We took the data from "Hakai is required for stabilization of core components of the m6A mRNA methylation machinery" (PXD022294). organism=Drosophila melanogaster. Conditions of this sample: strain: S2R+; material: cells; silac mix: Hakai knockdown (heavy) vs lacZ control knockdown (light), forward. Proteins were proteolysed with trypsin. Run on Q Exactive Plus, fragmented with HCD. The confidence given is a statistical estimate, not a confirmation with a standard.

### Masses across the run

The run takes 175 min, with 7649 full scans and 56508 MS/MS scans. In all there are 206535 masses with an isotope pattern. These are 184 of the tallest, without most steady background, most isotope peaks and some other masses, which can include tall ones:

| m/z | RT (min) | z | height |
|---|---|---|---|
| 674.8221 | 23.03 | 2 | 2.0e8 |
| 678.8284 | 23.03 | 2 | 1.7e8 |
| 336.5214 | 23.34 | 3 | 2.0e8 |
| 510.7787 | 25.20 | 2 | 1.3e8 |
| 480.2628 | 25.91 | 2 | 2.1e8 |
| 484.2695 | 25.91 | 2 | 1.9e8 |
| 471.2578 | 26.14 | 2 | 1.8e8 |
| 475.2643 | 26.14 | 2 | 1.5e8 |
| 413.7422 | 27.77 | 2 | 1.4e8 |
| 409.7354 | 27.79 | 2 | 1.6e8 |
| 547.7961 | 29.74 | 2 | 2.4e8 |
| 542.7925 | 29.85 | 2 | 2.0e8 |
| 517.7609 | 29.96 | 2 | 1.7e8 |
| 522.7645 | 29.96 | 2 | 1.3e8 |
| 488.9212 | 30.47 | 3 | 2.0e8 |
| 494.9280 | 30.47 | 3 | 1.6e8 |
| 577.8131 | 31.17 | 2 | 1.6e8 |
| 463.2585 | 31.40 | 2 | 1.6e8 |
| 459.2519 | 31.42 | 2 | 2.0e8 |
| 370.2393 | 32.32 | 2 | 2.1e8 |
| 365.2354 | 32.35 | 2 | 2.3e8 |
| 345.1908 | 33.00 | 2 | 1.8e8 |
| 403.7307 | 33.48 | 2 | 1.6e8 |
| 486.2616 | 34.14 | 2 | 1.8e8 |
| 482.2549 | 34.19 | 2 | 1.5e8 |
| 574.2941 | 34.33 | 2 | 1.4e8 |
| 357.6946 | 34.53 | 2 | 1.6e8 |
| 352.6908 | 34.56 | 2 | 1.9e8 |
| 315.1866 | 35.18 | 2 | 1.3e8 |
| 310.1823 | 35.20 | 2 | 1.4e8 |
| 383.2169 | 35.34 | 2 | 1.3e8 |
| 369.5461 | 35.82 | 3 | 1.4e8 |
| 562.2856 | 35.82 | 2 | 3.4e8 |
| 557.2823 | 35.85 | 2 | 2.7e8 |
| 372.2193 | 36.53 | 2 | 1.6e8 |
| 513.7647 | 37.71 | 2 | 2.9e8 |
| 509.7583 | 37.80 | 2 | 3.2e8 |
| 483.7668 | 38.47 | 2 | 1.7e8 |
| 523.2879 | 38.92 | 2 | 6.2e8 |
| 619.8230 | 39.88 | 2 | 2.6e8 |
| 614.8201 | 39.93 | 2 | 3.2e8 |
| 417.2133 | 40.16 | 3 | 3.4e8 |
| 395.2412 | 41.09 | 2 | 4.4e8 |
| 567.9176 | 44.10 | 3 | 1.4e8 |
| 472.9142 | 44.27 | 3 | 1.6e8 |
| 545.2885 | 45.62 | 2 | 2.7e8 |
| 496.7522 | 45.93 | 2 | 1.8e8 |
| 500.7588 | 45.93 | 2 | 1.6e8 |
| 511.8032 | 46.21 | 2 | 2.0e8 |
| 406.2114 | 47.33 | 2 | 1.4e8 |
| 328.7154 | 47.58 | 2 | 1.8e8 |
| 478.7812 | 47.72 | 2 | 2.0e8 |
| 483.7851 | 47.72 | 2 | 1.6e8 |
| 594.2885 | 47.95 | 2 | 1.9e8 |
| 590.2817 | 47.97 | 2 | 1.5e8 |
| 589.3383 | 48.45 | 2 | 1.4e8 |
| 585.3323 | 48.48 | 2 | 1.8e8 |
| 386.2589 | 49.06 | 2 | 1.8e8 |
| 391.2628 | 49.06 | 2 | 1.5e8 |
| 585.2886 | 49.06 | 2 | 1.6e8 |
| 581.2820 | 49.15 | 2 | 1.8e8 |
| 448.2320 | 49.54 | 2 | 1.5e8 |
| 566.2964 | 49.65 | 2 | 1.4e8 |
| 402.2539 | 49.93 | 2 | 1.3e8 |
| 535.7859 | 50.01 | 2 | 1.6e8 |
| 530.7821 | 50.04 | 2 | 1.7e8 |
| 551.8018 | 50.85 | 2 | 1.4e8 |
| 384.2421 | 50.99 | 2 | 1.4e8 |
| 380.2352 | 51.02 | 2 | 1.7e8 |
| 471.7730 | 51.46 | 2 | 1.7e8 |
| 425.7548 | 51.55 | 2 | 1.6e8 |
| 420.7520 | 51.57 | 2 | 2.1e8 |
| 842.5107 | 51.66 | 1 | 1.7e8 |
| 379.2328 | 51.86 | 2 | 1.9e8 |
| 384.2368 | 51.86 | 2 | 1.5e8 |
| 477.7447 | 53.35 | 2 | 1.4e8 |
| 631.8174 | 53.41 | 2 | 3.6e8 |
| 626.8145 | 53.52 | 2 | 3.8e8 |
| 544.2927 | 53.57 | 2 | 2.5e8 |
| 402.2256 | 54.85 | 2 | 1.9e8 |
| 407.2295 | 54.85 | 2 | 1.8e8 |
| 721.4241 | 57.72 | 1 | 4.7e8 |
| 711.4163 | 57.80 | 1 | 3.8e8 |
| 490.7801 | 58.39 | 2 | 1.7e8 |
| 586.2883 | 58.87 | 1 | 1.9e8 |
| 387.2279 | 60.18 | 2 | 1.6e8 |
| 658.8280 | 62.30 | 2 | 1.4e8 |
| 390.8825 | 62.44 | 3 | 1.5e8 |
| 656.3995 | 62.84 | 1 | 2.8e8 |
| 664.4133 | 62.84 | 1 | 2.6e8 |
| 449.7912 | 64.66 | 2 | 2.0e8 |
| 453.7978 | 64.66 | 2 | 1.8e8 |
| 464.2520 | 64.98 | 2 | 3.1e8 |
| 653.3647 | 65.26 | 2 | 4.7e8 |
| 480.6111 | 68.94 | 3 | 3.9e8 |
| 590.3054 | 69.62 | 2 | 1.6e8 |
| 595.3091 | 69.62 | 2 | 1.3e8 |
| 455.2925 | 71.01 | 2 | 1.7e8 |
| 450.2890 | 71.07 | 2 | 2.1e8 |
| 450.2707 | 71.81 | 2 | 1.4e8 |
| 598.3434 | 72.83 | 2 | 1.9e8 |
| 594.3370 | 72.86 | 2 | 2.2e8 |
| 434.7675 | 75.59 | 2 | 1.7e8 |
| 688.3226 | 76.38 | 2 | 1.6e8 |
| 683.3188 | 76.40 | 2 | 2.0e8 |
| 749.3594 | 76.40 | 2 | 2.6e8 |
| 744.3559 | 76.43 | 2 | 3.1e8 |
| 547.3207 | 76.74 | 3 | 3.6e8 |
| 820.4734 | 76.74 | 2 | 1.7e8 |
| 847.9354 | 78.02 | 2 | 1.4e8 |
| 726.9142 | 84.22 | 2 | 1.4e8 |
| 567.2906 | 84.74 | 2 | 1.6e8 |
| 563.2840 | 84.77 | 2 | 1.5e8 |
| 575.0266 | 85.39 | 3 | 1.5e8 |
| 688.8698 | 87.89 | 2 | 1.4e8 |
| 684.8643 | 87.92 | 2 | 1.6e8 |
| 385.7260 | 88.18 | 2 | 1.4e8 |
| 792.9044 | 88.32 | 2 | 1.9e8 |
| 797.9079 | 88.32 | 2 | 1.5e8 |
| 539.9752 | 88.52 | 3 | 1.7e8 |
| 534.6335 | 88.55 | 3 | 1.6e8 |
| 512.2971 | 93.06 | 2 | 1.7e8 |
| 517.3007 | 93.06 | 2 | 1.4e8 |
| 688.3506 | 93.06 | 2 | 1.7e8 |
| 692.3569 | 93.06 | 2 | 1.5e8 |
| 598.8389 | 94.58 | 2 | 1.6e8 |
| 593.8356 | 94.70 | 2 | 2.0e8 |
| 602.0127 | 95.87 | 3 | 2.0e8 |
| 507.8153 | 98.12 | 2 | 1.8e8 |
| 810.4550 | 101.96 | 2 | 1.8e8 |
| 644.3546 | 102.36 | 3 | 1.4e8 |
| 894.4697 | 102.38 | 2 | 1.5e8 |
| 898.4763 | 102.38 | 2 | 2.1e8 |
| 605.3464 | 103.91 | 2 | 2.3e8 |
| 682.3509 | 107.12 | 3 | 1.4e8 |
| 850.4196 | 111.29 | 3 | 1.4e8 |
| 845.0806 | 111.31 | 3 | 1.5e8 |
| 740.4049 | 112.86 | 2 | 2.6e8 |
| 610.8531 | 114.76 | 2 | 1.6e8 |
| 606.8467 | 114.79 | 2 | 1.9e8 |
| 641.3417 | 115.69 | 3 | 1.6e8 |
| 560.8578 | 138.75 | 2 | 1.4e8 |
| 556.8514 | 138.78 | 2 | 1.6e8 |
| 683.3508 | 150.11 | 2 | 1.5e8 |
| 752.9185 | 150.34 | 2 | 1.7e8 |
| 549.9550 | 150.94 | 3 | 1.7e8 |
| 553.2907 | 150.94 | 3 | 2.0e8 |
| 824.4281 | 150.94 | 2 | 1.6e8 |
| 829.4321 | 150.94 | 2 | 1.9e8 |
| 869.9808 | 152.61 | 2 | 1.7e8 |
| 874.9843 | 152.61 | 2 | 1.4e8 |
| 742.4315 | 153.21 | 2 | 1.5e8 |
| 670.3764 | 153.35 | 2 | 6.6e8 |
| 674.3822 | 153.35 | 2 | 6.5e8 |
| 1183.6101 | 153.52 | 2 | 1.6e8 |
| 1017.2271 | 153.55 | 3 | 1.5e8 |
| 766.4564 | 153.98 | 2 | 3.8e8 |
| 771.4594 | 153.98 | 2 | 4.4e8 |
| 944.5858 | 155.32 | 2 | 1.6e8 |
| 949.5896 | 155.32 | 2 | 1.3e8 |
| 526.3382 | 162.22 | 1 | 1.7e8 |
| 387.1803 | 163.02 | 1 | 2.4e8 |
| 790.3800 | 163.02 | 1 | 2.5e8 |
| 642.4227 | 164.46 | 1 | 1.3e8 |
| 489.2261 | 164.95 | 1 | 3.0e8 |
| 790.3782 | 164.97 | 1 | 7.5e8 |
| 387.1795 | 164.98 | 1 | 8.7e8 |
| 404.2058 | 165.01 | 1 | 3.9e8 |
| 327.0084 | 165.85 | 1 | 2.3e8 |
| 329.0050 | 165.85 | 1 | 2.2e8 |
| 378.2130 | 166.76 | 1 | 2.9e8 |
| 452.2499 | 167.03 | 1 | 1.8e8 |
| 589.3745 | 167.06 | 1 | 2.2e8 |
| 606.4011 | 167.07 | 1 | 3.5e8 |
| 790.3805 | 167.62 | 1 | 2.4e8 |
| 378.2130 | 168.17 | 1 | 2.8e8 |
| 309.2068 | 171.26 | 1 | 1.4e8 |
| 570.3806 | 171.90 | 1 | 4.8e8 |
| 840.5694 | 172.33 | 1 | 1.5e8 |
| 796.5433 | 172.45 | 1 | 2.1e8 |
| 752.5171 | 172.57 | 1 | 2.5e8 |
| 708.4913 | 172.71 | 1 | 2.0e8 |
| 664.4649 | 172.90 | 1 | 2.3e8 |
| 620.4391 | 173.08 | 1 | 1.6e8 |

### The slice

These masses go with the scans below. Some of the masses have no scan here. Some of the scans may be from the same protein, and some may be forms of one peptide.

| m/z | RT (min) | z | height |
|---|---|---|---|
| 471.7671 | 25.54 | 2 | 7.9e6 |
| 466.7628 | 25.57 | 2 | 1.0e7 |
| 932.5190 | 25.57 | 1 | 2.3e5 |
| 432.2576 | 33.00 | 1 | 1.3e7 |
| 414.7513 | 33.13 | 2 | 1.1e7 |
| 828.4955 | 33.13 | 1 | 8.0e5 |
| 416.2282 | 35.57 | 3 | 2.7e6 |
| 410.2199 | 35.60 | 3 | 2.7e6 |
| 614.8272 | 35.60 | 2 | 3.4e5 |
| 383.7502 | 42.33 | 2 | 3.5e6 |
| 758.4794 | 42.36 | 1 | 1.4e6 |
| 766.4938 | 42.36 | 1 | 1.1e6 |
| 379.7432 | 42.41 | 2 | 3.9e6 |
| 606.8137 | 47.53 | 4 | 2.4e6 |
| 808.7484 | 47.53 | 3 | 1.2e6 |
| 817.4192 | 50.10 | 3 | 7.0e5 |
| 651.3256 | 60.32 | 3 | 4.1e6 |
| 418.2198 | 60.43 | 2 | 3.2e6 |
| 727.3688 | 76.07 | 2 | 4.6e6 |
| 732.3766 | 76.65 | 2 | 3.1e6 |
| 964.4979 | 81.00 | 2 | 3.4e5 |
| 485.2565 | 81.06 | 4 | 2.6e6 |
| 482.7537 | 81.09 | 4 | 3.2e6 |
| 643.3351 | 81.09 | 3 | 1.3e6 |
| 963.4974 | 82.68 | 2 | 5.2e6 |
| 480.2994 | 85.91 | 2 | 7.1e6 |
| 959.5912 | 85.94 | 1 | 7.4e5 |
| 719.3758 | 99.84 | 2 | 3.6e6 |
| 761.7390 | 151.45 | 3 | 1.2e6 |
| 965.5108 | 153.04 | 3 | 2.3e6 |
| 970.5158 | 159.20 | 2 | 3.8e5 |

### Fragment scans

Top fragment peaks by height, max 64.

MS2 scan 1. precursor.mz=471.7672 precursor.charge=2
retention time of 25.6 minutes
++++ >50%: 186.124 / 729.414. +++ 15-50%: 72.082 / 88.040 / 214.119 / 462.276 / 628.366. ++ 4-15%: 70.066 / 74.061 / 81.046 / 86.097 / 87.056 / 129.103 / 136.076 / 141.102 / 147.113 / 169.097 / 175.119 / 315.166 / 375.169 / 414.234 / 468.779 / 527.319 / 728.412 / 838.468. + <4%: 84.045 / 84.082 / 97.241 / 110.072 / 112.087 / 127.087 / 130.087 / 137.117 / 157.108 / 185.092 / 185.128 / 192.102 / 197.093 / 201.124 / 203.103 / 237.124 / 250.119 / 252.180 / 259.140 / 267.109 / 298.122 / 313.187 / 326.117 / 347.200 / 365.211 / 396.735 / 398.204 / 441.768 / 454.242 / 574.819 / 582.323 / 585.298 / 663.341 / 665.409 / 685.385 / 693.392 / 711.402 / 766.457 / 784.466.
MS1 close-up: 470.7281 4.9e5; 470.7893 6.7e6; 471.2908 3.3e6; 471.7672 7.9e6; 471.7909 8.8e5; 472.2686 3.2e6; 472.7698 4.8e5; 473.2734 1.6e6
Fragment ions:
186.124 → a2
729.414 → y6
214.119 → b2
628.366 → y5
72.082 → Imm-V
86.097 → Imm-L/I
527.319 → y4
414.234 → y3
74.061 → Imm-T
315.166 → b3
87.056 → a1
185.128 → y1
398.204 → b4-H2O
313.187 → y2
711.402 → y6-H2O
185.092 → TT-H2O internal
201.124 → VT internal
84.045 → Imm-Q-NH3
197.093 → b2-NH3
203.103 → TT internal
365.211 → y6(2+)
Rank 1: NVTTITQR[Label:13C(6)15N(4)] [0.99]
Protein: Dynactin subunit 4 (DCTN4-p62, Q7K130)

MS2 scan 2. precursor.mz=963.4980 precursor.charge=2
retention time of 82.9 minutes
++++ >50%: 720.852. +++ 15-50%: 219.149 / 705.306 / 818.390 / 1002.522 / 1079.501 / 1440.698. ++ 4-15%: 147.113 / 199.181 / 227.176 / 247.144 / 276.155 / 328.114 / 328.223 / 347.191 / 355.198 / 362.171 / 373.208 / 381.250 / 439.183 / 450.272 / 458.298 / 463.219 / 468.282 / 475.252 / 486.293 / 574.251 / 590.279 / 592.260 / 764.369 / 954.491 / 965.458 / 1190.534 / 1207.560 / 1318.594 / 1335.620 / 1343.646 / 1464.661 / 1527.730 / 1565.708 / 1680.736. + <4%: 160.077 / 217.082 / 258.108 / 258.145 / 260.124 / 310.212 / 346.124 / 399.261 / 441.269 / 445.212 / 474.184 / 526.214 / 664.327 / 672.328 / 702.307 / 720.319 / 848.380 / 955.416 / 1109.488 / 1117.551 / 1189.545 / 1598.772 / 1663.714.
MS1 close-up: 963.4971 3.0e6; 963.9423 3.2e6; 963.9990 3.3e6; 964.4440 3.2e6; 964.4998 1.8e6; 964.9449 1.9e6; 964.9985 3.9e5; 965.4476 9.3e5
Fragment ions:
720.852 → y13(2+)
1440.698 → y13
1002.522 → y9
1343.646 → y12
439.183 → PPED internal
764.369 → y14(2+)
1527.730 → y14
468.282 → b5-H2O
227.176 → b2
486.293 → b5
328.223 → b3
373.208 → LTAS internal
458.298 → a5
381.250 → b4-H2O
199.181 → a2
954.491 → parent-H2O(2+)
664.327 → y6
1117.551 → y10
310.212 → b3-H2O
260.124 → TAS internal
672.328 → y12(2+)
1598.772 → y15
399.261 → b4
Rank 1: LLTASPPEDPQLSTEATR [0.90]
Protein: Dynactin subunit 4 (DCTN4-p62, Q7K130)
Another precursor seems to contribute: FVDTEQQNFLDDQAEK, 2+, precursor 963.94. Ions: y1 147.113, b2 247.144, y2 276.155, y3 347.191, b3 362.171, b4 463.219, y4 475.252, y5 590.279, b5 592.260, y6 705.306, b6 720.319, y7 818.390, b7 848.380, y8 965.458, y9 1079.501, b9 1109.488, y10 1207.560, y11 1335.620, y12 1464.661, y13 1565.708, y14 1680.736

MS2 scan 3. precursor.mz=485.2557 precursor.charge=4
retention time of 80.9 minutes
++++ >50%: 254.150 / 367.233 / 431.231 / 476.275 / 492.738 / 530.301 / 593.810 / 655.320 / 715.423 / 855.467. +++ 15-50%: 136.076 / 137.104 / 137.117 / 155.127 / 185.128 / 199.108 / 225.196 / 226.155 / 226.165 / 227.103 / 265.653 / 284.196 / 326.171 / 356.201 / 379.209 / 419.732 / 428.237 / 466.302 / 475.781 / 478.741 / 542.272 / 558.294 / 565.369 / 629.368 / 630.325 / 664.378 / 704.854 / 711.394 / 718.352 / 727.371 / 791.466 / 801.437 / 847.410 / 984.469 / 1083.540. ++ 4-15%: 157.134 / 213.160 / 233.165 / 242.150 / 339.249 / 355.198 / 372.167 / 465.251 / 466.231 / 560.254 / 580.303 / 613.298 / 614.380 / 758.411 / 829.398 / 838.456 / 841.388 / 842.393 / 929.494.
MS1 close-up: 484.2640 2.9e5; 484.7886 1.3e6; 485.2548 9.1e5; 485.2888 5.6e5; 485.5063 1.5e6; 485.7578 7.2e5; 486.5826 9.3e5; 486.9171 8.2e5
Fragment ions:
431.231 → y3
530.301 → y4
492.738 → b8(2+)
855.467 → y7
367.233 → y3-CH4SO
655.320 → b11(2+)
428.237 → y7(2+)
466.302 → y4-CH4SO
542.272 → b9(2+)
629.368 → y5
326.171 → VPE internal
185.128 → y1
791.466 → y7-CH4SO
284.196 → y2
1083.540 → b9
379.209 → b3
265.653 → y4(2+)
136.076 → Imm-Y
565.369 → y5-CH4SO
847.410 → b7
704.854 → b12(2+)
984.469 → b8
242.150 → b2
758.411 → y6
829.398 → b7-H2O
Rank 1: IQHFASYHVPEVVM[Oxidation]VR[Label:13C(6)15N(4)] [0.99]
Protein: Dynactin subunit 4 (DCTN4-p62, Q7K130)

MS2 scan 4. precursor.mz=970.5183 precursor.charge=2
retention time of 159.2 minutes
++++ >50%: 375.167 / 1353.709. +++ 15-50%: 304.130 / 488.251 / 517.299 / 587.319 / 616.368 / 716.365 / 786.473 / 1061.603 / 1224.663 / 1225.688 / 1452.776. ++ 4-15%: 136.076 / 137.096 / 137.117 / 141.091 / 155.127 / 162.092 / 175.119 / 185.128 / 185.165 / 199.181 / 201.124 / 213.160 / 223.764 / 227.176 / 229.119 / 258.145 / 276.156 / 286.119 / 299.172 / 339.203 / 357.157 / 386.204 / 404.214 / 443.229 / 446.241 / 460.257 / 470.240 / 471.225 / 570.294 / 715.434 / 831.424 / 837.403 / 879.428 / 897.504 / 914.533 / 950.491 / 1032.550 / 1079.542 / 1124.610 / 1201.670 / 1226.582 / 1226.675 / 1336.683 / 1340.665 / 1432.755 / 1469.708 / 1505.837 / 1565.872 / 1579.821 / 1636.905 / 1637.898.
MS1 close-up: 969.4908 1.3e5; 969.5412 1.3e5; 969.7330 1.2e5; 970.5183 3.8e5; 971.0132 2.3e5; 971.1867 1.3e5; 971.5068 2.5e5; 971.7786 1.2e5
Fragment ions:
375.167 → b3
1353.709 → y11
488.251 → b4
1452.776 → y12
304.130 → b2
1224.663 → y10
517.299 → y4
1061.603 → y9
587.319 → b5
616.368 → y5
716.365 → b6
786.473 → y7
914.533 → y8
357.157 → b3-H2O
136.076 → Imm-Y
715.434 → y6
185.165 → LV-CO internal
404.214 → y3
213.160 → LV internal
162.092 → a1
1565.872 → y13
286.119 → b2-H2O
879.428 → b7
276.156 → y2
1637.898 → y14 13C
471.225 → b4-NH3
470.240 → b4-H2O
460.257 → a4
258.145 → y2-H2O
386.204 → y3-H2O
201.124 → VE-CO internal
570.294 → b5-NH3
1636.905 → y14
1336.683 → y11-NH3
185.128 → AL internal
299.172 → NAL internal
229.119 → VE internal
897.504 → y8-NH3
446.241 → FQAV internal
Rank 1: [Acetyl]-FNALVEYFQAVVLQEK [0.55]
Protein: Dynactin subunit 4 (DCTN4-p62, Q7K130), if the peptide is right

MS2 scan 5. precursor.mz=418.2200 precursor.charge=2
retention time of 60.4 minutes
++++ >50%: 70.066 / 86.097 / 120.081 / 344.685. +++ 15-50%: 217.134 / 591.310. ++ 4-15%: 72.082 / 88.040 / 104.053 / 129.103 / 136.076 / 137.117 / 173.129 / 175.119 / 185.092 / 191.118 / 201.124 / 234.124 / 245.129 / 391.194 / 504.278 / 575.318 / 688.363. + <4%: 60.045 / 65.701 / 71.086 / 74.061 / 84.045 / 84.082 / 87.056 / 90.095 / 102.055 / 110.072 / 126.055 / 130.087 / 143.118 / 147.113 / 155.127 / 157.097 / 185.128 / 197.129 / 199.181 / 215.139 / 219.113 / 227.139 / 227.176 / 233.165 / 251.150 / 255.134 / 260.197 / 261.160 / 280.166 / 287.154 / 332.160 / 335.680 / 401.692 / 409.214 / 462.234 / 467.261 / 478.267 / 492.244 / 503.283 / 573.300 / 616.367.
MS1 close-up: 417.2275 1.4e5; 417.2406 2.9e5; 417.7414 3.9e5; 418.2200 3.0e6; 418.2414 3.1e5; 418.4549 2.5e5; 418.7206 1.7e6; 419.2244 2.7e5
Fragment ions:
344.685 → y6(2+)
120.081 → Imm-F
70.066 → Imm-P
86.097 → Imm-L/I
591.310 → y5
217.134 → a2
175.119 → y1
245.129 → b2
391.194 → y3
504.278 → y4
688.363 → y6
185.092 → PS internal
88.040 → Imm-D
201.124 → SL internal
173.129 → SL-CO internal
157.097 → PS-CO internal
287.154 → y5-H2O(2+)
197.129 → LT-H2O internal
573.300 → y5-H2O
335.680 → y6-H2O(2+)
409.214 → parent-H2O(2+)
215.139 → LT internal
332.160 → b3
60.045 → Imm-S
74.061 → Imm-T
Rank 1: FPSLTDR [0.95]
Protein: Dynactin subunit 4 (DCTN4-p62, Q7K130)

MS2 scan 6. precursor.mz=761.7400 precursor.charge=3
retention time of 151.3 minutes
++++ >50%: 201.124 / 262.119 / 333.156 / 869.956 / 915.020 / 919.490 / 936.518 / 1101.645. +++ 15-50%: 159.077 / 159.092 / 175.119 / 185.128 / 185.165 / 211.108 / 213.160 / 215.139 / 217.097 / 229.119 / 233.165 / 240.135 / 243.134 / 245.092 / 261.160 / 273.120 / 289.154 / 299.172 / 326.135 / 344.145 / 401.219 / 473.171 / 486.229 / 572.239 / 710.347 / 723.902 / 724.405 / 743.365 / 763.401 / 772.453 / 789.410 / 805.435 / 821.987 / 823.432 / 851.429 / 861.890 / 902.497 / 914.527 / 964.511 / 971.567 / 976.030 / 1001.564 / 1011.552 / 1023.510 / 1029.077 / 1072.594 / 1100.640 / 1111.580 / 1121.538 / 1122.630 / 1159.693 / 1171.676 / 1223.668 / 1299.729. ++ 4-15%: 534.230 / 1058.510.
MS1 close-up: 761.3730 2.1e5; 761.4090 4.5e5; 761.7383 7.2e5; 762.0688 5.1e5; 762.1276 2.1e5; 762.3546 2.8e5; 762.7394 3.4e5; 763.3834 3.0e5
Fragment ions:
262.119 → b2
333.156 → b3
919.490 → y15(2+)
869.956 → y14(2+)
1001.564 → y8
976.030 → y16(2+)
1011.552 → y17(2+)
902.497 → y7
1100.640 → y9
805.435 → y13(2+)
1171.676 → y10
299.172 → NAL internal
245.092 → b2-NH3
1299.729 → y11
789.410 → y6
724.405 → y12(2+) 13C
723.902 → y12(2+)
Rank 1: FNALVEYFQAVVLQEKQEK [0.99]
Protein: Dynactin subunit 4 (DCTN4-p62, Q7K130)

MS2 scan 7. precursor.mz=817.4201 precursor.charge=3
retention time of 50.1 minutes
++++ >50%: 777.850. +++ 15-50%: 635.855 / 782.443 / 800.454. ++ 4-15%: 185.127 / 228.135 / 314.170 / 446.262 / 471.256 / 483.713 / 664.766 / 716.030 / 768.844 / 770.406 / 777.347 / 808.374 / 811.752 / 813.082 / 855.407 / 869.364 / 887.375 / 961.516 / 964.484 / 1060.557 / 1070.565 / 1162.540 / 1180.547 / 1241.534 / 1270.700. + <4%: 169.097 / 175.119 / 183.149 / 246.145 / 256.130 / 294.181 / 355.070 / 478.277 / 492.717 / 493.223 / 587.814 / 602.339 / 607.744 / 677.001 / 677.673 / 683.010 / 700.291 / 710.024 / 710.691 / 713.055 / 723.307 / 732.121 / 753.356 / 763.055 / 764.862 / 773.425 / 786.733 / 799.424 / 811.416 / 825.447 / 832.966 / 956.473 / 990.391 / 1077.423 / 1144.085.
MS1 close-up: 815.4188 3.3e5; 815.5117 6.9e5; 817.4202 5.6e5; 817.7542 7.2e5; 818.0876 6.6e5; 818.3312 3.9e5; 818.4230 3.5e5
Fragment ions: nothing assigned
Rank 1: no reliable match

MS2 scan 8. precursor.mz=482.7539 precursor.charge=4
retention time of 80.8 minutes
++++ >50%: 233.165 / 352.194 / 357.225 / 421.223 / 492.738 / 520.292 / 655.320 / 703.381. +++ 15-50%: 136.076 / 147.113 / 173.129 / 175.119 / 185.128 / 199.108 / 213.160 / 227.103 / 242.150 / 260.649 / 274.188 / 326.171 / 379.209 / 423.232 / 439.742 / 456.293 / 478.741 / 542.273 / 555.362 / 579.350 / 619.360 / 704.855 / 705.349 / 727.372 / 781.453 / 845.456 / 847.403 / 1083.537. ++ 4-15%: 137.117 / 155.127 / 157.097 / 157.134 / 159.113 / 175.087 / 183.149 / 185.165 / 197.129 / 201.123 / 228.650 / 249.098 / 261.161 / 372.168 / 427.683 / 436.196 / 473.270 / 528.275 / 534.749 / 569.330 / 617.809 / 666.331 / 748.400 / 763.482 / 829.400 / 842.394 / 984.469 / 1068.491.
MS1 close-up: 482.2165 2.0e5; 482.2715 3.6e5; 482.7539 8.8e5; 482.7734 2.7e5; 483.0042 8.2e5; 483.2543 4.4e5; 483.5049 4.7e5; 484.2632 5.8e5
Relative to scan 3, this peptide measures about 10.01 Da lighter. Shared peaks include scan 3's b3, b7, b8, b8(2+), b9, b9(2+), b11(2+) and b12(2+). Shifted by that mass, divided by the ion's charge: scan 3's y1 to 175.119, y2 to 274.188, y3 to 421.223, y4 to 520.292, y4(2+) to 260.649.
Fragment ions:
421.223 → y3
492.738 → b8(2+)
655.320 → b11(2+)
357.225 → y3-CH4SO
520.292 → y4
227.103 → PE internal
542.273 → b9(2+)
845.456 → y7
456.293 → y4-CH4SO
423.232 → y7(2+)
326.171 → VPE internal
1083.537 → b9
274.188 → y2
619.360 → y5
175.119 → y1
379.209 → b3
781.453 → y7-CH4SO
136.076 → Imm-Y
199.108 → PE-CO internal
555.362 → y5-CH4SO
704.855 → b12(2+)
847.403 → b7
260.649 → y4(2+)
242.150 → b2
984.469 → b8
829.400 → b7-H2O
748.400 → y6
228.650 → y4-CH4SO(2+)
197.129 → VP internal
Rank 1: IQHFASYHVPEVVM[Oxidation]VR [0.99]
Protein: Dynactin subunit 4 (DCTN4-p62, Q7K130)

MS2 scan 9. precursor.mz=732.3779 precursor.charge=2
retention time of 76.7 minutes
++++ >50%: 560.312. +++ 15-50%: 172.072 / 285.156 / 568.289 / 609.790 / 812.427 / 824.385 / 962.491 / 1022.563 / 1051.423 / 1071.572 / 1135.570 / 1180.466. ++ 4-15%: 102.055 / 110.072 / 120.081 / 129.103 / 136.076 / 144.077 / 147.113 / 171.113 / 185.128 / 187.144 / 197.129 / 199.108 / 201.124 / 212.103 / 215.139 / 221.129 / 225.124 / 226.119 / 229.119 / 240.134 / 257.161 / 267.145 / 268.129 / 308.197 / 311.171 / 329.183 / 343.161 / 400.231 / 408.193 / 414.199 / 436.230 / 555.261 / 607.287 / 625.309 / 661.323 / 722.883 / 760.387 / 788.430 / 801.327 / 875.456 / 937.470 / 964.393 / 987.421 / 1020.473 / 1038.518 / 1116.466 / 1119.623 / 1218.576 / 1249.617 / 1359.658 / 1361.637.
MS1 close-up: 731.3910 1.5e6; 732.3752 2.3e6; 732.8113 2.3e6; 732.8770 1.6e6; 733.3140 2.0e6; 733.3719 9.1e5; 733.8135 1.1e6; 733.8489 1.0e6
Fragment ions:
1135.570 → y9
824.385 → y6
568.289 → y9(2+)
1071.572 → y9-CH4SO
311.171 → b3-H2O
215.139 → b2
937.470 → y7
197.129 → b2-H2O
187.144 → a2
1038.518 → y8
185.128 → y1
625.309 → y10(2+)
1249.617 → y10
661.323 → y5
414.199 → TNPT internal
136.076 → Imm-Y
329.183 → b3
760.387 → y6-CH4SO
Rank 1: LTNPTIYDM[Oxidation]TIR[Label:13C(6)15N(4)] [0.99]
Protein: Dynactin subunit 4 (DCTN4-p62, Q7K130)

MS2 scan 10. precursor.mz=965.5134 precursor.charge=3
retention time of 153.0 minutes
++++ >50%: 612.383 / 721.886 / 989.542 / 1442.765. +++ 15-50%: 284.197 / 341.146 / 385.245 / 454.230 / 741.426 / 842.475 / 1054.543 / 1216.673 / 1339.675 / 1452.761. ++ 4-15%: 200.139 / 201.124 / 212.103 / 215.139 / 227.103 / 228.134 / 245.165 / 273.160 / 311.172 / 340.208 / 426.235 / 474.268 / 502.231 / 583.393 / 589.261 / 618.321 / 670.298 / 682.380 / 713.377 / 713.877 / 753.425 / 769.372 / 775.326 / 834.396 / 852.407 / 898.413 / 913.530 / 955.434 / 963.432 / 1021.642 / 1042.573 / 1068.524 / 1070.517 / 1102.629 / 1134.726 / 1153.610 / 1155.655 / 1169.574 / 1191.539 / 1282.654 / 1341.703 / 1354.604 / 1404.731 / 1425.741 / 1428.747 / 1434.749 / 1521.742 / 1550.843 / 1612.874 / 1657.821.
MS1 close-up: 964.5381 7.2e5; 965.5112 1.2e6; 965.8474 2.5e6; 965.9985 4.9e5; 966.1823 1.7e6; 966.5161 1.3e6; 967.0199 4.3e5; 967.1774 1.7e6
Fragment ions:
1442.765 → y12
989.542 → y8
612.383 → y5
721.886 → y12(2+)
842.475 → y7
341.146 → PEN internal
385.245 → b4
741.426 → y6
1339.675 → b14
454.230 → LPEN internal
284.197 → b3
1054.543 → b11
1216.673 → y10
1452.761 → b15
227.103 → PE internal
1102.629 → y9
1425.741 → y12-NH3
1153.610 → b12
215.139 → IT internal
1282.654 → b13
1434.749 → b15-H2O
228.134 → NI internal
1612.874 → y14
713.877 → y12-NH3(2+) 13C
200.139 → NI-CO internal
713.377 → y12-NH3(2+)
682.380 → b7
Rank 1: AVITPAEATAEVEGLPENIFTEPLNLR [0.99]
Protein: Dynactin subunit 4 (DCTN4-p62, Q7K130)

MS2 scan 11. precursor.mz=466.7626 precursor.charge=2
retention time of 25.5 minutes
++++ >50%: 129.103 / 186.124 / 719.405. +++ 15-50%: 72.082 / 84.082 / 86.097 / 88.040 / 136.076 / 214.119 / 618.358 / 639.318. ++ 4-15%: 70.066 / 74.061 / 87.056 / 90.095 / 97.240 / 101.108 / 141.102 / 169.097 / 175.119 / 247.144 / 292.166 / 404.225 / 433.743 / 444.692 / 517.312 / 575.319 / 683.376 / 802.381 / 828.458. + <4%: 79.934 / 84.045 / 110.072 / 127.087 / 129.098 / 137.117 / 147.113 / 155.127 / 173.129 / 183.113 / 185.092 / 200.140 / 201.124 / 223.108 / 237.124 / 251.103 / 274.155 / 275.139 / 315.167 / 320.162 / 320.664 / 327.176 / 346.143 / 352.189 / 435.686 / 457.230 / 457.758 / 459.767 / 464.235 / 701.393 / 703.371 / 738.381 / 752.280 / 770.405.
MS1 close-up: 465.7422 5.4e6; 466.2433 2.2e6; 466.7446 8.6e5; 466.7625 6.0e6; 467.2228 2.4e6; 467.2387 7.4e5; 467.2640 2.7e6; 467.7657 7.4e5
Relative to scan 1, this peptide measures about 10.01 Da lighter. Shared peaks include scan 1's b2 and b3. Moved by the same mass: scan 1's y1 to 175.119, y3 to 404.225, y4 to 517.312, y5 to 618.358, y6 to 719.405.
Fragment ions:
186.124 → a2
719.405 → y6
214.119 → b2
72.082 → Imm-V
618.358 → y5
86.097 → Imm-L/I
404.225 → y3
517.312 → y4
74.061 → Imm-T
87.056 → a1
175.119 → y1
315.167 → b3
457.758 → parent-H2O(2+)
183.113 → VT-H2O internal
173.129 → VT-CO internal
201.124 → VT internal
84.045 → Imm-Q-NH3
701.393 → y6-H2O
Rank 1: NVTTITQR [0.98]
Protein: Dynactin subunit 4 (DCTN4-p62, Q7K130)

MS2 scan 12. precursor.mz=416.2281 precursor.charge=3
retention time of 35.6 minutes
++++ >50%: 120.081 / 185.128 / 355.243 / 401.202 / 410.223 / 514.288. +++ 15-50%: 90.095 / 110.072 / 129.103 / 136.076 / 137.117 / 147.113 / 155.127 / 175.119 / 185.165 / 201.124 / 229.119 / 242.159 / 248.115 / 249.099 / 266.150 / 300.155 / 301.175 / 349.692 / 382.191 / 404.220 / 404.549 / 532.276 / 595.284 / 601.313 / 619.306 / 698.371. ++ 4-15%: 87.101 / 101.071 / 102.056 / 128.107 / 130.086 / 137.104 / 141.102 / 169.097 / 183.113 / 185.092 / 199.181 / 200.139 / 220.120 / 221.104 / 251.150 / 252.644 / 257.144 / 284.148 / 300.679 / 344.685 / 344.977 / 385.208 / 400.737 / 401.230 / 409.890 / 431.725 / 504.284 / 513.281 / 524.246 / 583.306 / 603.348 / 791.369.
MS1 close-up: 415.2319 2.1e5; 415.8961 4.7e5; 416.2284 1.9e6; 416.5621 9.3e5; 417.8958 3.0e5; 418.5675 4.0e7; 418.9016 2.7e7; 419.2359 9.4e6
Fragment ions:
401.202 → y3
410.223 → parent-H2O(3+)
185.128 → y1
120.081 → Imm-F
514.288 → y4
601.313 → y5
349.692 → y6(2+)
532.276 → b4-NH3
201.124 → SL internal
698.371 → y6
249.099 → b2-NH3
110.072 → Imm-H
248.115 → b2-H2O
266.150 → b4-H2O(2+)
300.155 → y2
183.113 → SL-H2O internal
101.071 → a1
385.208 → b3-NH3
583.306 → y5-H2O
185.092 → PS internal
Rank 1: QHK[Label:13C(6)15N(2)]FPSLTDR[Label:13C(6)15N(4)] [0.99]
Protein: Dynactin subunit 4 (DCTN4-p62, Q7K130)

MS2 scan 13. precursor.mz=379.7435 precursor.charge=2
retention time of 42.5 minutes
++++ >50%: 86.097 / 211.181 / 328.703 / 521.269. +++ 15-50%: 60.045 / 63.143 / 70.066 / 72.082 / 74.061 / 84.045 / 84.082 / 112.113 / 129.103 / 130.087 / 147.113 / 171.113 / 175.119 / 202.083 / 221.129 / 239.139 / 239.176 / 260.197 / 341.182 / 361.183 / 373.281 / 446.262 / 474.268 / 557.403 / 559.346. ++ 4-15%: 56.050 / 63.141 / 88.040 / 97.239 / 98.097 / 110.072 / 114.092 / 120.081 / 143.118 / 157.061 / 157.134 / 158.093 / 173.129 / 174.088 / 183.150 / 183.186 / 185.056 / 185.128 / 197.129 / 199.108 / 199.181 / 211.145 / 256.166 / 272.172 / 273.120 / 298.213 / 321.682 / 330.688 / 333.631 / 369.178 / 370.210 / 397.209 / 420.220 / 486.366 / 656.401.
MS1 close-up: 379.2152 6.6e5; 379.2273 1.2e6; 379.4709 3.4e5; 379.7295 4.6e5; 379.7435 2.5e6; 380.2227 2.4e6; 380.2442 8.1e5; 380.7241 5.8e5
Fragment ions:
86.097 → Imm-L/I
147.113 → y1
60.045 → a1
129.103 → y1-H2O
260.197 → y2
202.083 → b2
373.281 → y3
84.082 → Imm-K-NH3
557.403 → y5
130.087 → y1-NH3
185.056 → b2-NH3
486.366 → y4
298.213 → AIL internal
369.178 → b4-NH3
273.120 → b3
174.088 → a2
Rank 1: SNAILLK [0.98]
Protein: Dynactin subunit 4 (DCTN4-p62, Q7K130)

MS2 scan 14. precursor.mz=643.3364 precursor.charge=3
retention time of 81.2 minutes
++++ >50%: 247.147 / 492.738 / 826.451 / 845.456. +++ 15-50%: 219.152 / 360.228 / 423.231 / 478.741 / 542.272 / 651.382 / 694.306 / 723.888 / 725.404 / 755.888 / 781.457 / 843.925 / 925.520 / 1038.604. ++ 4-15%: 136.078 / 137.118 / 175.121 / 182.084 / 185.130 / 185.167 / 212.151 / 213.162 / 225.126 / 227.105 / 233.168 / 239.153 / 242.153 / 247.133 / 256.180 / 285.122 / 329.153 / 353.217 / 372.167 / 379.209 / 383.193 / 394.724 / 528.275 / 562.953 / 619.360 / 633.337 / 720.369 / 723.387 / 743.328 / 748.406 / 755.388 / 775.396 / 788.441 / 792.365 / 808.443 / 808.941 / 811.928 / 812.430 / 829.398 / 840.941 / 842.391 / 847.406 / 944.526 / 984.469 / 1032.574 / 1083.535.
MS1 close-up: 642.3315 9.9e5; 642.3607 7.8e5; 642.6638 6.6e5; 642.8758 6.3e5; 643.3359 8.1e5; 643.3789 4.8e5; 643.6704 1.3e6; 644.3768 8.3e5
The same neutral mass as scan 8, at another charge and at about the same time. The peaks in common include that scan's b8(2+), b9, b9(2+), y1, y5, y6, y7 and y7(2+).
Fragment ions:
845.456 → y7
492.738 → b8(2+)
781.457 → y7-CH4SO
423.231 → y7(2+)
843.925 → y14(2+)
542.272 → b9(2+)
829.398 → b7-H2O
136.078 → Imm-Y
984.469 → b8
619.360 → y5
379.209 → b3
242.153 → b2
175.121 → y1
812.430 → y14-CH4SO(2+) 13C
775.396 → y13(2+)
847.406 → b7
811.928 → y14-CH4SO(2+)
944.526 → y8
1083.535 → b9
748.406 → y6
225.126 → b2-NH3
562.953 → y14(3+)
Rank 1: IQHFASYHVPEVVM[Oxidation]VR [0.99]
Protein: Dynactin subunit 4 (DCTN4-p62, Q7K130)

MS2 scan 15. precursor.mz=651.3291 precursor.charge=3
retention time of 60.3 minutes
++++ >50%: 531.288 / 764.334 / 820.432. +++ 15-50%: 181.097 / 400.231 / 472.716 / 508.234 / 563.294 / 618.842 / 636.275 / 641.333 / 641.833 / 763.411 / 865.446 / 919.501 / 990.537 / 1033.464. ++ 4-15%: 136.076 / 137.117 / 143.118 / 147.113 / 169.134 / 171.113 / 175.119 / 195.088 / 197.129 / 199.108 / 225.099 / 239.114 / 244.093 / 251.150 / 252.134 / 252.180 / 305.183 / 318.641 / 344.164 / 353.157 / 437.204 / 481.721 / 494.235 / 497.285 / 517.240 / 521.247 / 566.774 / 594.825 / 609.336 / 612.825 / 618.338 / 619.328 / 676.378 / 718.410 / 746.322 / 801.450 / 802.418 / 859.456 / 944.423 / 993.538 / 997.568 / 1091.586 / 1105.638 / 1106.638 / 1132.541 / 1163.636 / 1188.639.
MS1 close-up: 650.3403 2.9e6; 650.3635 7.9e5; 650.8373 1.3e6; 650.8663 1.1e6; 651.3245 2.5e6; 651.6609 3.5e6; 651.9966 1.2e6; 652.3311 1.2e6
Fragment ions:
820.432 → y7
764.334 → b7
563.294 → y4
400.231 → y3
508.234 → b10-H2O(2+)
919.501 → y8
472.716 → b9-H2O(2+)
763.411 → y6
181.097 → PT-H2O internal
990.537 → y9
1033.464 → b10
636.275 → b6
676.378 → y5
353.157 → b3
175.119 → y1
521.247 → b5
171.113 → AV internal
481.721 → b9(2+)
594.825 → y11(2+)
1132.541 → b11
944.423 → b9-H2O
746.322 → b7-H2O
1091.586 → y10
136.076 → Imm-Y
1188.639 → y11
517.240 → b10(2+)
802.418 → y7-H2O
199.108 → PT internal
566.774 → b11(2+)
244.093 → DQ internal
143.118 → AV-CO internal
225.099 → b2
318.641 → b6(2+)
Rank 1: HSQPADQPTAVGSLYPQR [0.99]
Protein: Dynactin subunit 4 (DCTN4-p62, Q7K130)

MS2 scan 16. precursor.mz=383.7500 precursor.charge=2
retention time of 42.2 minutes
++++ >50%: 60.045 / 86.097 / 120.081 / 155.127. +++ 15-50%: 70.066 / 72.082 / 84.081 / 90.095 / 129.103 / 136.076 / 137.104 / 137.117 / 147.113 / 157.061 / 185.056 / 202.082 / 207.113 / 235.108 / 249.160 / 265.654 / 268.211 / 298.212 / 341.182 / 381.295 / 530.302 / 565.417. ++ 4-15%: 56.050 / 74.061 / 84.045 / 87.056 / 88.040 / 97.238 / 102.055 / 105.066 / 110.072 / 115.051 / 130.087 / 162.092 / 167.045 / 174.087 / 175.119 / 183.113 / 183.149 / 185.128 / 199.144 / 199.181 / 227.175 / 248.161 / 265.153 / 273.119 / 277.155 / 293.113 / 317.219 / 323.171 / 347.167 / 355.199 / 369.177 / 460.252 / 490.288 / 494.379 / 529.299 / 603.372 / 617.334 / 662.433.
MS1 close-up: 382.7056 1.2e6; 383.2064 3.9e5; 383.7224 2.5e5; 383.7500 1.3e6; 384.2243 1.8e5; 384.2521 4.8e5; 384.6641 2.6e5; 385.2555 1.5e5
Compared with scan 13, this peptide measures about 8.01 Da heavier. Shared peaks include scan 13's b2 and b3. Moved by the same mass: that scan's y1 to 155.127, y2 to 268.211, y3 to 381.295, y4 to 494.379, y5 to 565.417.
Fragment ions:
86.097 → Imm-L/I
60.045 → a1
155.127 → y1
381.295 → y3
202.082 → b2
565.417 → y5
268.211 → y2
137.117 → y1-H2O
298.212 → AIL internal
185.056 → b2-NH3
273.119 → b3
494.379 → y4
174.087 → a2
369.177 → b4-NH3
87.056 → Imm-N
662.433 → y6-NH3
Rank 1: SNAILLK[Label:13C(6)15N(2)] [0.99]
Protein: Dynactin subunit 4 (DCTN4-p62, Q7K130)

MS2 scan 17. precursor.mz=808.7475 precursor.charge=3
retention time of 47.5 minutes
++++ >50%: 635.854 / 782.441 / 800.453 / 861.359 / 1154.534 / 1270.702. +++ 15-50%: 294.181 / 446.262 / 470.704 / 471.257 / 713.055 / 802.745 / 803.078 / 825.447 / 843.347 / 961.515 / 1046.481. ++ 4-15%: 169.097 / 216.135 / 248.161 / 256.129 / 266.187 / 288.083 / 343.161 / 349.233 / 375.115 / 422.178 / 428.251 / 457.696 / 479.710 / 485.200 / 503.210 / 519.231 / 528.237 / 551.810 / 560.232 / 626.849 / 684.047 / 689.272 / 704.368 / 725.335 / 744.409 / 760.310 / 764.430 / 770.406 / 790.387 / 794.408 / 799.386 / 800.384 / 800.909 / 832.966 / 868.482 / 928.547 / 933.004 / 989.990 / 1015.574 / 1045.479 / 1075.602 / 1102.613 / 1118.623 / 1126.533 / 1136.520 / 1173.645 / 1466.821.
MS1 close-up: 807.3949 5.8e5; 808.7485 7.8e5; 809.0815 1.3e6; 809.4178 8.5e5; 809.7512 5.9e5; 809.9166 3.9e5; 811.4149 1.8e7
Fragment ions:
635.854 → y13(2+)
782.441 → y16(2+)
1270.702 → y13
861.359 → b9
1154.534 → b12
800.453 → y8
446.262 → y4
961.515 → y20(2+)
803.078 → parent-NH3(3+)
843.347 → b9-H2O
471.257 → PASSK internal
713.055 → y22(3+)
802.745 → parent-H2O(3+)
470.704 → b10-H2O(2+)
294.181 → PPV internal
479.710 → b10(2+)
770.406 → y24(3+)
832.966 → y17(2+)
689.272 → b7
528.237 → b11(2+)
868.482 → y18(2+)
216.135 → SK internal
1136.520 → b12-H2O
375.115 → b4
760.310 → b8
248.161 → y2
1102.613 → y11
626.849 → y13-H2O(2+)
422.178 → b9-H2O(2+)
503.210 → b5
1173.645 → y12
1015.574 → y10
519.231 → b11-H2O(2+)
928.547 → y9
256.129 → PAS internal
485.200 → b5-H2O
551.810 → y11(2+)
288.083 → b3
428.251 → y4-H2O
1126.533 → a12
989.990 → b21(2+)
1466.821 → y15
343.161 → PASS internal
933.004 → y19(2+)
560.232 → b6
169.097 → PA internal
Rank 1: DGDSKGEATPPVPASSKPSAVPTTK [0.99]
Protein: Dynactin subunit 4 (DCTN4-p62, Q7K130)

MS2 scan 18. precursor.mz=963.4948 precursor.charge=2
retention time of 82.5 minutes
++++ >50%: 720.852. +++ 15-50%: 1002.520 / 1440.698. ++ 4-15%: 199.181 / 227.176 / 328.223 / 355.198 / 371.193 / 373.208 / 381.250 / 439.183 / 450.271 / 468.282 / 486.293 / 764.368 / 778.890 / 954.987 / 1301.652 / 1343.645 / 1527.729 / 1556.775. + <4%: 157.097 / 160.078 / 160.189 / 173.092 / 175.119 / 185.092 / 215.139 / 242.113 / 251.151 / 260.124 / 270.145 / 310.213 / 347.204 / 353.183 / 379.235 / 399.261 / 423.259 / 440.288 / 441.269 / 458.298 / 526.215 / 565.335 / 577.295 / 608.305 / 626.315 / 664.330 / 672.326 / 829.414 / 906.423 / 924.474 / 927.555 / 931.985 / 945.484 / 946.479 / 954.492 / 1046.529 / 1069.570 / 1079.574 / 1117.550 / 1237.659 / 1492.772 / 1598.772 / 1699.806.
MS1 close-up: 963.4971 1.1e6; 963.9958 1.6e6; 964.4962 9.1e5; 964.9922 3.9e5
The same precursor as scan 2 and at about the same time. Recurring here: scan 2's y10, y12, y12(2+), y13, y13(2+), y14, y14(2+) and y15.
Fragment ions:
720.852 → y13(2+)
1440.698 → y13
1002.520 → y9
1343.645 → y12
439.183 → PPED internal
764.368 → y14(2+)
1527.729 → y14
468.282 → b5-H2O
954.987 → parent-NH3(2+)
227.176 → b2
486.293 → b5
328.223 → b3
381.250 → b4-H2O
199.181 → a2
373.208 → LTAS internal
458.298 → a5
1117.550 → y10
954.492 → parent-H2O(2+)
664.330 → y6
260.124 → TAS internal
310.213 → b3-H2O
672.326 → y12(2+)
175.119 → y1
353.183 → ASPP internal
399.261 → b4
1598.772 → y15
242.113 → TAS-H2O internal
347.204 → y3
565.335 → b6-H2O
157.097 → SP-CO internal
215.139 → LT internal
1699.806 → y16
577.295 → y5
173.092 → TA internal
924.474 → b9
185.092 → SP internal
Rank 1: LLTASPPEDPQLSTEATR [0.99]
Protein: Dynactin subunit 4 (DCTN4-p62, Q7K130)

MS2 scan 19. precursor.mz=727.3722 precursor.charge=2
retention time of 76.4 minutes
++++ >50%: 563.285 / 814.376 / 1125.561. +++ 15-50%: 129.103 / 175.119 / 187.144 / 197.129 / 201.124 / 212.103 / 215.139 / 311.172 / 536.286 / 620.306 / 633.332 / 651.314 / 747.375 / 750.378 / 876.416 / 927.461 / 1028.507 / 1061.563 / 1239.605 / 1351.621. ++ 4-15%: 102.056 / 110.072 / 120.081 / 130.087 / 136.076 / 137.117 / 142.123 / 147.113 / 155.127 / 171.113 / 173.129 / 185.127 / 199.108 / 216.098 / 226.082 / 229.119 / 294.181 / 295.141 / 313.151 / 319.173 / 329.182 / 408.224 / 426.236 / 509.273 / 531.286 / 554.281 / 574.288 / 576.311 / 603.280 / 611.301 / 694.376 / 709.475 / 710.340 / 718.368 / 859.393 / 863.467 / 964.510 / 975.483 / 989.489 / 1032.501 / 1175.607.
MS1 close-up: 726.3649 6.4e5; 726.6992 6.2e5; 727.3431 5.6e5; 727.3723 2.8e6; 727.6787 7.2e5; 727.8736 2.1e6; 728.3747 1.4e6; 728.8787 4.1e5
Relative to scan 9, this peptide measures about 10.01 Da lighter. The peaks in common include scan 9's b2 and b3. Shifted by that mass: scan 9's y1 to 175.119, y5 to 651.314, y6 to 814.376, y7 to 927.461, y8 to 1028.507.
Fragment ions:
1125.561 → y9
814.376 → y6
563.285 → y9(2+)
311.172 → b3-H2O
1061.563 → y9-CH4SO
927.461 → y7
197.129 → b2-H2O
215.139 → b2
187.144 → a2
620.306 → y10(2+)
1028.507 → y8
750.378 → y6-CH4SO
651.314 → y5
175.119 → y1
212.103 → NP internal
1239.605 → y10
536.286 → y4
199.108 → PT internal
329.182 → b3
611.301 → y10-H2O(2+)
408.224 → b4-H2O
136.076 → Imm-Y
295.141 → TNP-H2O internal
216.098 → TN internal
171.113 → PT-CO internal
863.467 → y7-CH4SO
554.281 → y9-H2O(2+)
1175.607 → y10-CH4SO
718.368 → parent-H2O(2+)
313.151 → TNP internal
426.236 → b4
531.286 → y9-CH4SO(2+)
509.273 → b5-H2O
964.510 → y8-CH4SO
Rank 1: LTNPTIYDM[Oxidation]TIR [0.99]
Protein: Dynactin subunit 4 (DCTN4-p62, Q7K130)

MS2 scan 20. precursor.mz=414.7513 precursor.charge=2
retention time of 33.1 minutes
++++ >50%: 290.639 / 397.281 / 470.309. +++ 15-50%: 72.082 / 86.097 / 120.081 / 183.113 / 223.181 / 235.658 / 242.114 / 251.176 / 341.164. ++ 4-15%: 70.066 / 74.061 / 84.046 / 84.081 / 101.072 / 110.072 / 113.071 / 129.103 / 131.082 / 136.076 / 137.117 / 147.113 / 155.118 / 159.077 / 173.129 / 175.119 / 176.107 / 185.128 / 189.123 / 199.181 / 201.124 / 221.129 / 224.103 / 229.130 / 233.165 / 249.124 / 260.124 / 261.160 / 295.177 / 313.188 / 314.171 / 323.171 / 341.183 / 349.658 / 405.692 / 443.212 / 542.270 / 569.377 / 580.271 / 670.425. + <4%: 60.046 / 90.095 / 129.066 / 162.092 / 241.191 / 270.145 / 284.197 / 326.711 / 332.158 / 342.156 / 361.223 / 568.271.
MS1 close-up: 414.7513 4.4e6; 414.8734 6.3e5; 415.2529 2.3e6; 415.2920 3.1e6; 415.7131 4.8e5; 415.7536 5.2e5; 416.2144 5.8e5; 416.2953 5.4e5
Fragment ions:
470.309 → y4
235.658 → y4(2+)
242.114 → b3-H2O
72.082 → Imm-V
159.077 → b2
131.082 → a2
70.066 → Imm-P
74.061 → Imm-T
175.119 → y1
260.124 → b3
341.183 → b4-H2O
670.425 → y6
569.377 → y5
60.046 → Imm-S
326.711 → y6-H2O(2+)
Rank 1: ASTVPVVR [0.95]
Protein: Dynactin subunit 4 (DCTN4-p62, Q7K130)

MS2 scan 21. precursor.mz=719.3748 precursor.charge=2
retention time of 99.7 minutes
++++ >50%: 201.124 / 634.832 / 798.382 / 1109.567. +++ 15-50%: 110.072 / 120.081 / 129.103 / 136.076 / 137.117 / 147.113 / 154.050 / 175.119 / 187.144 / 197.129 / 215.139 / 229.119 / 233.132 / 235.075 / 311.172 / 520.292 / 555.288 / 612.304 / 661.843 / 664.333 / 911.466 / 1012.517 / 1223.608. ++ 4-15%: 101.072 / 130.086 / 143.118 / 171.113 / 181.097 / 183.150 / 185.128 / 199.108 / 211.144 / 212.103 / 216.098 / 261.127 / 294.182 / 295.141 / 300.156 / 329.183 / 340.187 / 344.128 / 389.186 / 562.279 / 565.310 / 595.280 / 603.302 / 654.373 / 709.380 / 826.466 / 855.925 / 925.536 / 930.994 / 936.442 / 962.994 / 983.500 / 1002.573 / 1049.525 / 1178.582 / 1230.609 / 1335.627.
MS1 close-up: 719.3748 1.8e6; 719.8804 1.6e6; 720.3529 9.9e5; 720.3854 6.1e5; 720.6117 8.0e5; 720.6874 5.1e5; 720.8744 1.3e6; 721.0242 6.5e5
Relative to scan 19, the neutral mass is about 15.99 Da lighter. Recurring here: that scan's b2, b3 and y1. Shifted by that mass: that scan's y4 to 520.292, y6 to 798.382, y7 to 911.466, y8 to 1012.517, y9 to 1109.567.
Fragment ions:
1109.567 → y9
798.382 → y6
555.288 → y9(2+)
197.129 → b2-H2O
311.172 → b3-H2O
136.076 → Imm-Y
911.466 → y7
215.139 → b2
612.304 → y10(2+)
1223.608 → y10
187.144 → a2
1012.517 → y8
520.292 → y4
175.119 → y1
212.103 → NP internal
199.108 → PT internal
329.183 → b3
603.302 → y10-H2O(2+)
216.098 → TN internal
181.097 → PT-H2O internal
171.113 → PT-CO internal
Rank 1: LTNPTIYDMTIR [0.99]
Protein: Dynactin subunit 4 (DCTN4-p62, Q7K130)

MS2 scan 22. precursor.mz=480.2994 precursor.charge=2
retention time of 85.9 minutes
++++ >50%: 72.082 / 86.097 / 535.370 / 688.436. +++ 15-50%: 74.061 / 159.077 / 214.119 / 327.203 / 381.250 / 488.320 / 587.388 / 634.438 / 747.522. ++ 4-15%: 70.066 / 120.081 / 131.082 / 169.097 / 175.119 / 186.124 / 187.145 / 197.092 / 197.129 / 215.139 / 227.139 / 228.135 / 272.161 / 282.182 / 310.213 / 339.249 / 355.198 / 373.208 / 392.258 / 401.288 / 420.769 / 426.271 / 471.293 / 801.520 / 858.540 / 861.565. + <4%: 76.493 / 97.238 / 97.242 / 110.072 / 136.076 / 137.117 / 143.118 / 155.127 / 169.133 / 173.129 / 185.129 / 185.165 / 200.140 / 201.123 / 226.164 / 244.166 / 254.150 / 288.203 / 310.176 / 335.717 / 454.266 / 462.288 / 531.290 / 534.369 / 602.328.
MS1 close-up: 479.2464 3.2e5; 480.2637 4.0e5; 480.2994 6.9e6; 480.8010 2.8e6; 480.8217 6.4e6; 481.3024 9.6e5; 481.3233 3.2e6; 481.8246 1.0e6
Fragment ions:
86.097 → Imm-L/I
72.082 → Imm-V
688.436 → y6
587.388 → y5
488.320 → y4
159.077 → b2
74.061 → a1
272.161 → b3
355.198 → b4-H2O
197.129 → LT-H2O internal
175.119 → y1
801.520 → y7
471.293 → parent-H2O(2+)
131.082 → a2
215.139 → LT internal
858.540 → y8
373.208 → b4
401.288 → y3
392.258 → y7-H2O(2+)
187.145 → LT-CO internal
420.769 → y8-H2O(2+)
288.203 → y2
201.123 → TV internal
254.150 → b3-H2O
173.129 → TV-CO internal
244.166 → a3
454.266 → b5-H2O
335.717 → y6-H2O(2+)
Rank 1: TGLTVSLIR [0.99]
Protein: Dynactin subunit 4 (DCTN4-p62, Q7K130)

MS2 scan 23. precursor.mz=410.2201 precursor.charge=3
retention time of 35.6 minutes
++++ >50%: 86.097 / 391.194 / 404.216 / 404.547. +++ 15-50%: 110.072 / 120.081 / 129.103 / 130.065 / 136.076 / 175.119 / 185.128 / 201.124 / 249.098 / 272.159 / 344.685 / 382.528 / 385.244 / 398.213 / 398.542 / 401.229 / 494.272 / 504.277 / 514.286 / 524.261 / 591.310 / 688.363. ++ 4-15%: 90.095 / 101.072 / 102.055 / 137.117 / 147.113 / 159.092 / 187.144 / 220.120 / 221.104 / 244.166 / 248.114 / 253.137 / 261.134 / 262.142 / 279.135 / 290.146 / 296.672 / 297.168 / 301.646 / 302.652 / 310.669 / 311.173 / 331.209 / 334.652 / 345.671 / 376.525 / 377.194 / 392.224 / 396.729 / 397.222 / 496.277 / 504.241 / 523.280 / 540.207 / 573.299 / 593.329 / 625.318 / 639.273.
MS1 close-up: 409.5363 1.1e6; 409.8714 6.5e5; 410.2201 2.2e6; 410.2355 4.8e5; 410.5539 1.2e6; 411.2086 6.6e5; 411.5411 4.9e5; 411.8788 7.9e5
Against scan 5, the neutral mass is about 393.21 Da heavier. Recurring here: that scan's y1, y3, y4, y5, y6 and y6(2+).
Fragment ions:
86.097 → Imm-L/I
391.194 → y3
404.547 → parent-NH3(3+)
404.216 → parent-H2O(3+)
591.310 → y5
504.277 → y4
120.081 → Imm-F
175.119 → y1
344.685 → y6(2+)
110.072 → Imm-H
524.261 → b4-NH3
201.124 → SL internal
249.098 → b2-NH3
688.363 → y6
101.072 → a1
248.114 → b2-H2O
262.142 → b4-H2O(2+)
290.146 → y2
377.194 → b3-NH3
573.299 → y5-H2O
310.669 → b5-H2O(2+)
523.280 → b4-H2O
Rank 1: QHKFPSLTDR [0.99]
Protein: Dynactin subunit 4 (DCTN4-p62, Q7K130)
Another precursor seems to contribute: THEGDVVYGVR, 3+, precursor 411.21. Ions: y3 331.209, y4 494.272, b5 540.207, b6 639.273

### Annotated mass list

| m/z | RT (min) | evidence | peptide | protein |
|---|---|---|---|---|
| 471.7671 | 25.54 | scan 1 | NVTTITQR[Label:13C(6)15N(4)] | DCTN4-p62 |
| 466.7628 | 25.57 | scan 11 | NVTTITQR | DCTN4-p62 |
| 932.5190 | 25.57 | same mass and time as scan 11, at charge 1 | NVTTITQR | DCTN4-p62 |
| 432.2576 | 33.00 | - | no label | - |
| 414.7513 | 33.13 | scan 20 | ASTVPVVR | DCTN4-p62 |
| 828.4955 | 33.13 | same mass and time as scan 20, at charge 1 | ASTVPVVR | DCTN4-p62 |
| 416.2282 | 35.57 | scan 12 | QHK[Label:13C(6)15N(2)]FPSLTDR[Label:13C(6)15N(4)] | DCTN4-p62 |
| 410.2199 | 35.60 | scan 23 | QHKFPSLTDR | DCTN4-p62 |
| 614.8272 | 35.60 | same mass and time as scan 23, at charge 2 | QHKFPSLTDR | DCTN4-p62 |
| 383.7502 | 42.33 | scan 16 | SNAILLK[Label:13C(6)15N(2)] | DCTN4-p62 |
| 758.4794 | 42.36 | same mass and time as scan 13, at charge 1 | SNAILLK | DCTN4-p62 |
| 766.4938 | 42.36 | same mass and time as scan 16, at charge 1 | SNAILLK[Label:13C(6)15N(2)] | DCTN4-p62 |
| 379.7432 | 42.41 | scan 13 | SNAILLK | DCTN4-p62 |
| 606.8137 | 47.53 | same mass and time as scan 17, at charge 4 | DGDSKGEATPPVPASSKPSAVPTTK | DCTN4-p62 |
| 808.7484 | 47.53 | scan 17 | DGDSKGEATPPVPASSKPSAVPTTK | DCTN4-p62 |
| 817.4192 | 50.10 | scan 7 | no label | - |
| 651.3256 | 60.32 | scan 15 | HSQPADQPTAVGSLYPQR | DCTN4-p62 |
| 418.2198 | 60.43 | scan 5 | FPSLTDR | DCTN4-p62 |
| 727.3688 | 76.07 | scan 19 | LTNPTIYDM[Oxidation]TIR | DCTN4-p62 |
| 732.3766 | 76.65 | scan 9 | LTNPTIYDM[Oxidation]TIR[Label:13C(6)15N(4)] | DCTN4-p62 |
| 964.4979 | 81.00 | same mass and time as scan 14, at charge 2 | IQHFASYHVPEVVM[Oxidation]VR | DCTN4-p62 |
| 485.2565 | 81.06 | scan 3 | IQHFASYHVPEVVM[Oxidation]VR[Label:13C(6)15N(4)] | DCTN4-p62 |
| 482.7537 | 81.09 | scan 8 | IQHFASYHVPEVVM[Oxidation]VR | DCTN4-p62 |
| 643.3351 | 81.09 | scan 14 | IQHFASYHVPEVVM[Oxidation]VR | DCTN4-p62 |
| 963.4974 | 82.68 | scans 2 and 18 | LLTASPPEDPQLSTEATR | DCTN4-p62 |
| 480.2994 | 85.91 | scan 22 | TGLTVSLIR | DCTN4-p62 |
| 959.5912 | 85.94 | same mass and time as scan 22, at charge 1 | TGLTVSLIR | DCTN4-p62 |
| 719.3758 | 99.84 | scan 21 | LTNPTIYDMTIR | DCTN4-p62 |
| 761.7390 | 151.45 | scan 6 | FNALVEYFQAVVLQEKQEK | DCTN4-p62 |
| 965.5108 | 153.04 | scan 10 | AVITPAEATAEVEGLPENIFTEPLNLR | DCTN4-p62 |
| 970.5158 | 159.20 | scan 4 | [Acetyl]-FNALVEYFQAVVLQEK (uncertain) | DCTN4-p62, if the peptide is right |

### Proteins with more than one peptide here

- Scans 1, 2, 3, 5, 6, 8, 9, 10, 11, 12, 13, 14, 15, 16, 17, 18, 19, 20, 21, 22 and 23: 13 peptides of Dynactin subunit 4 (DCTN4-p62, Q7K130). These scans cover residues 84-91, 101-125, 165-183, 194-212, 226-278, 310-325 and 335-371 of its 514 residues. Scan 4 may belong here too.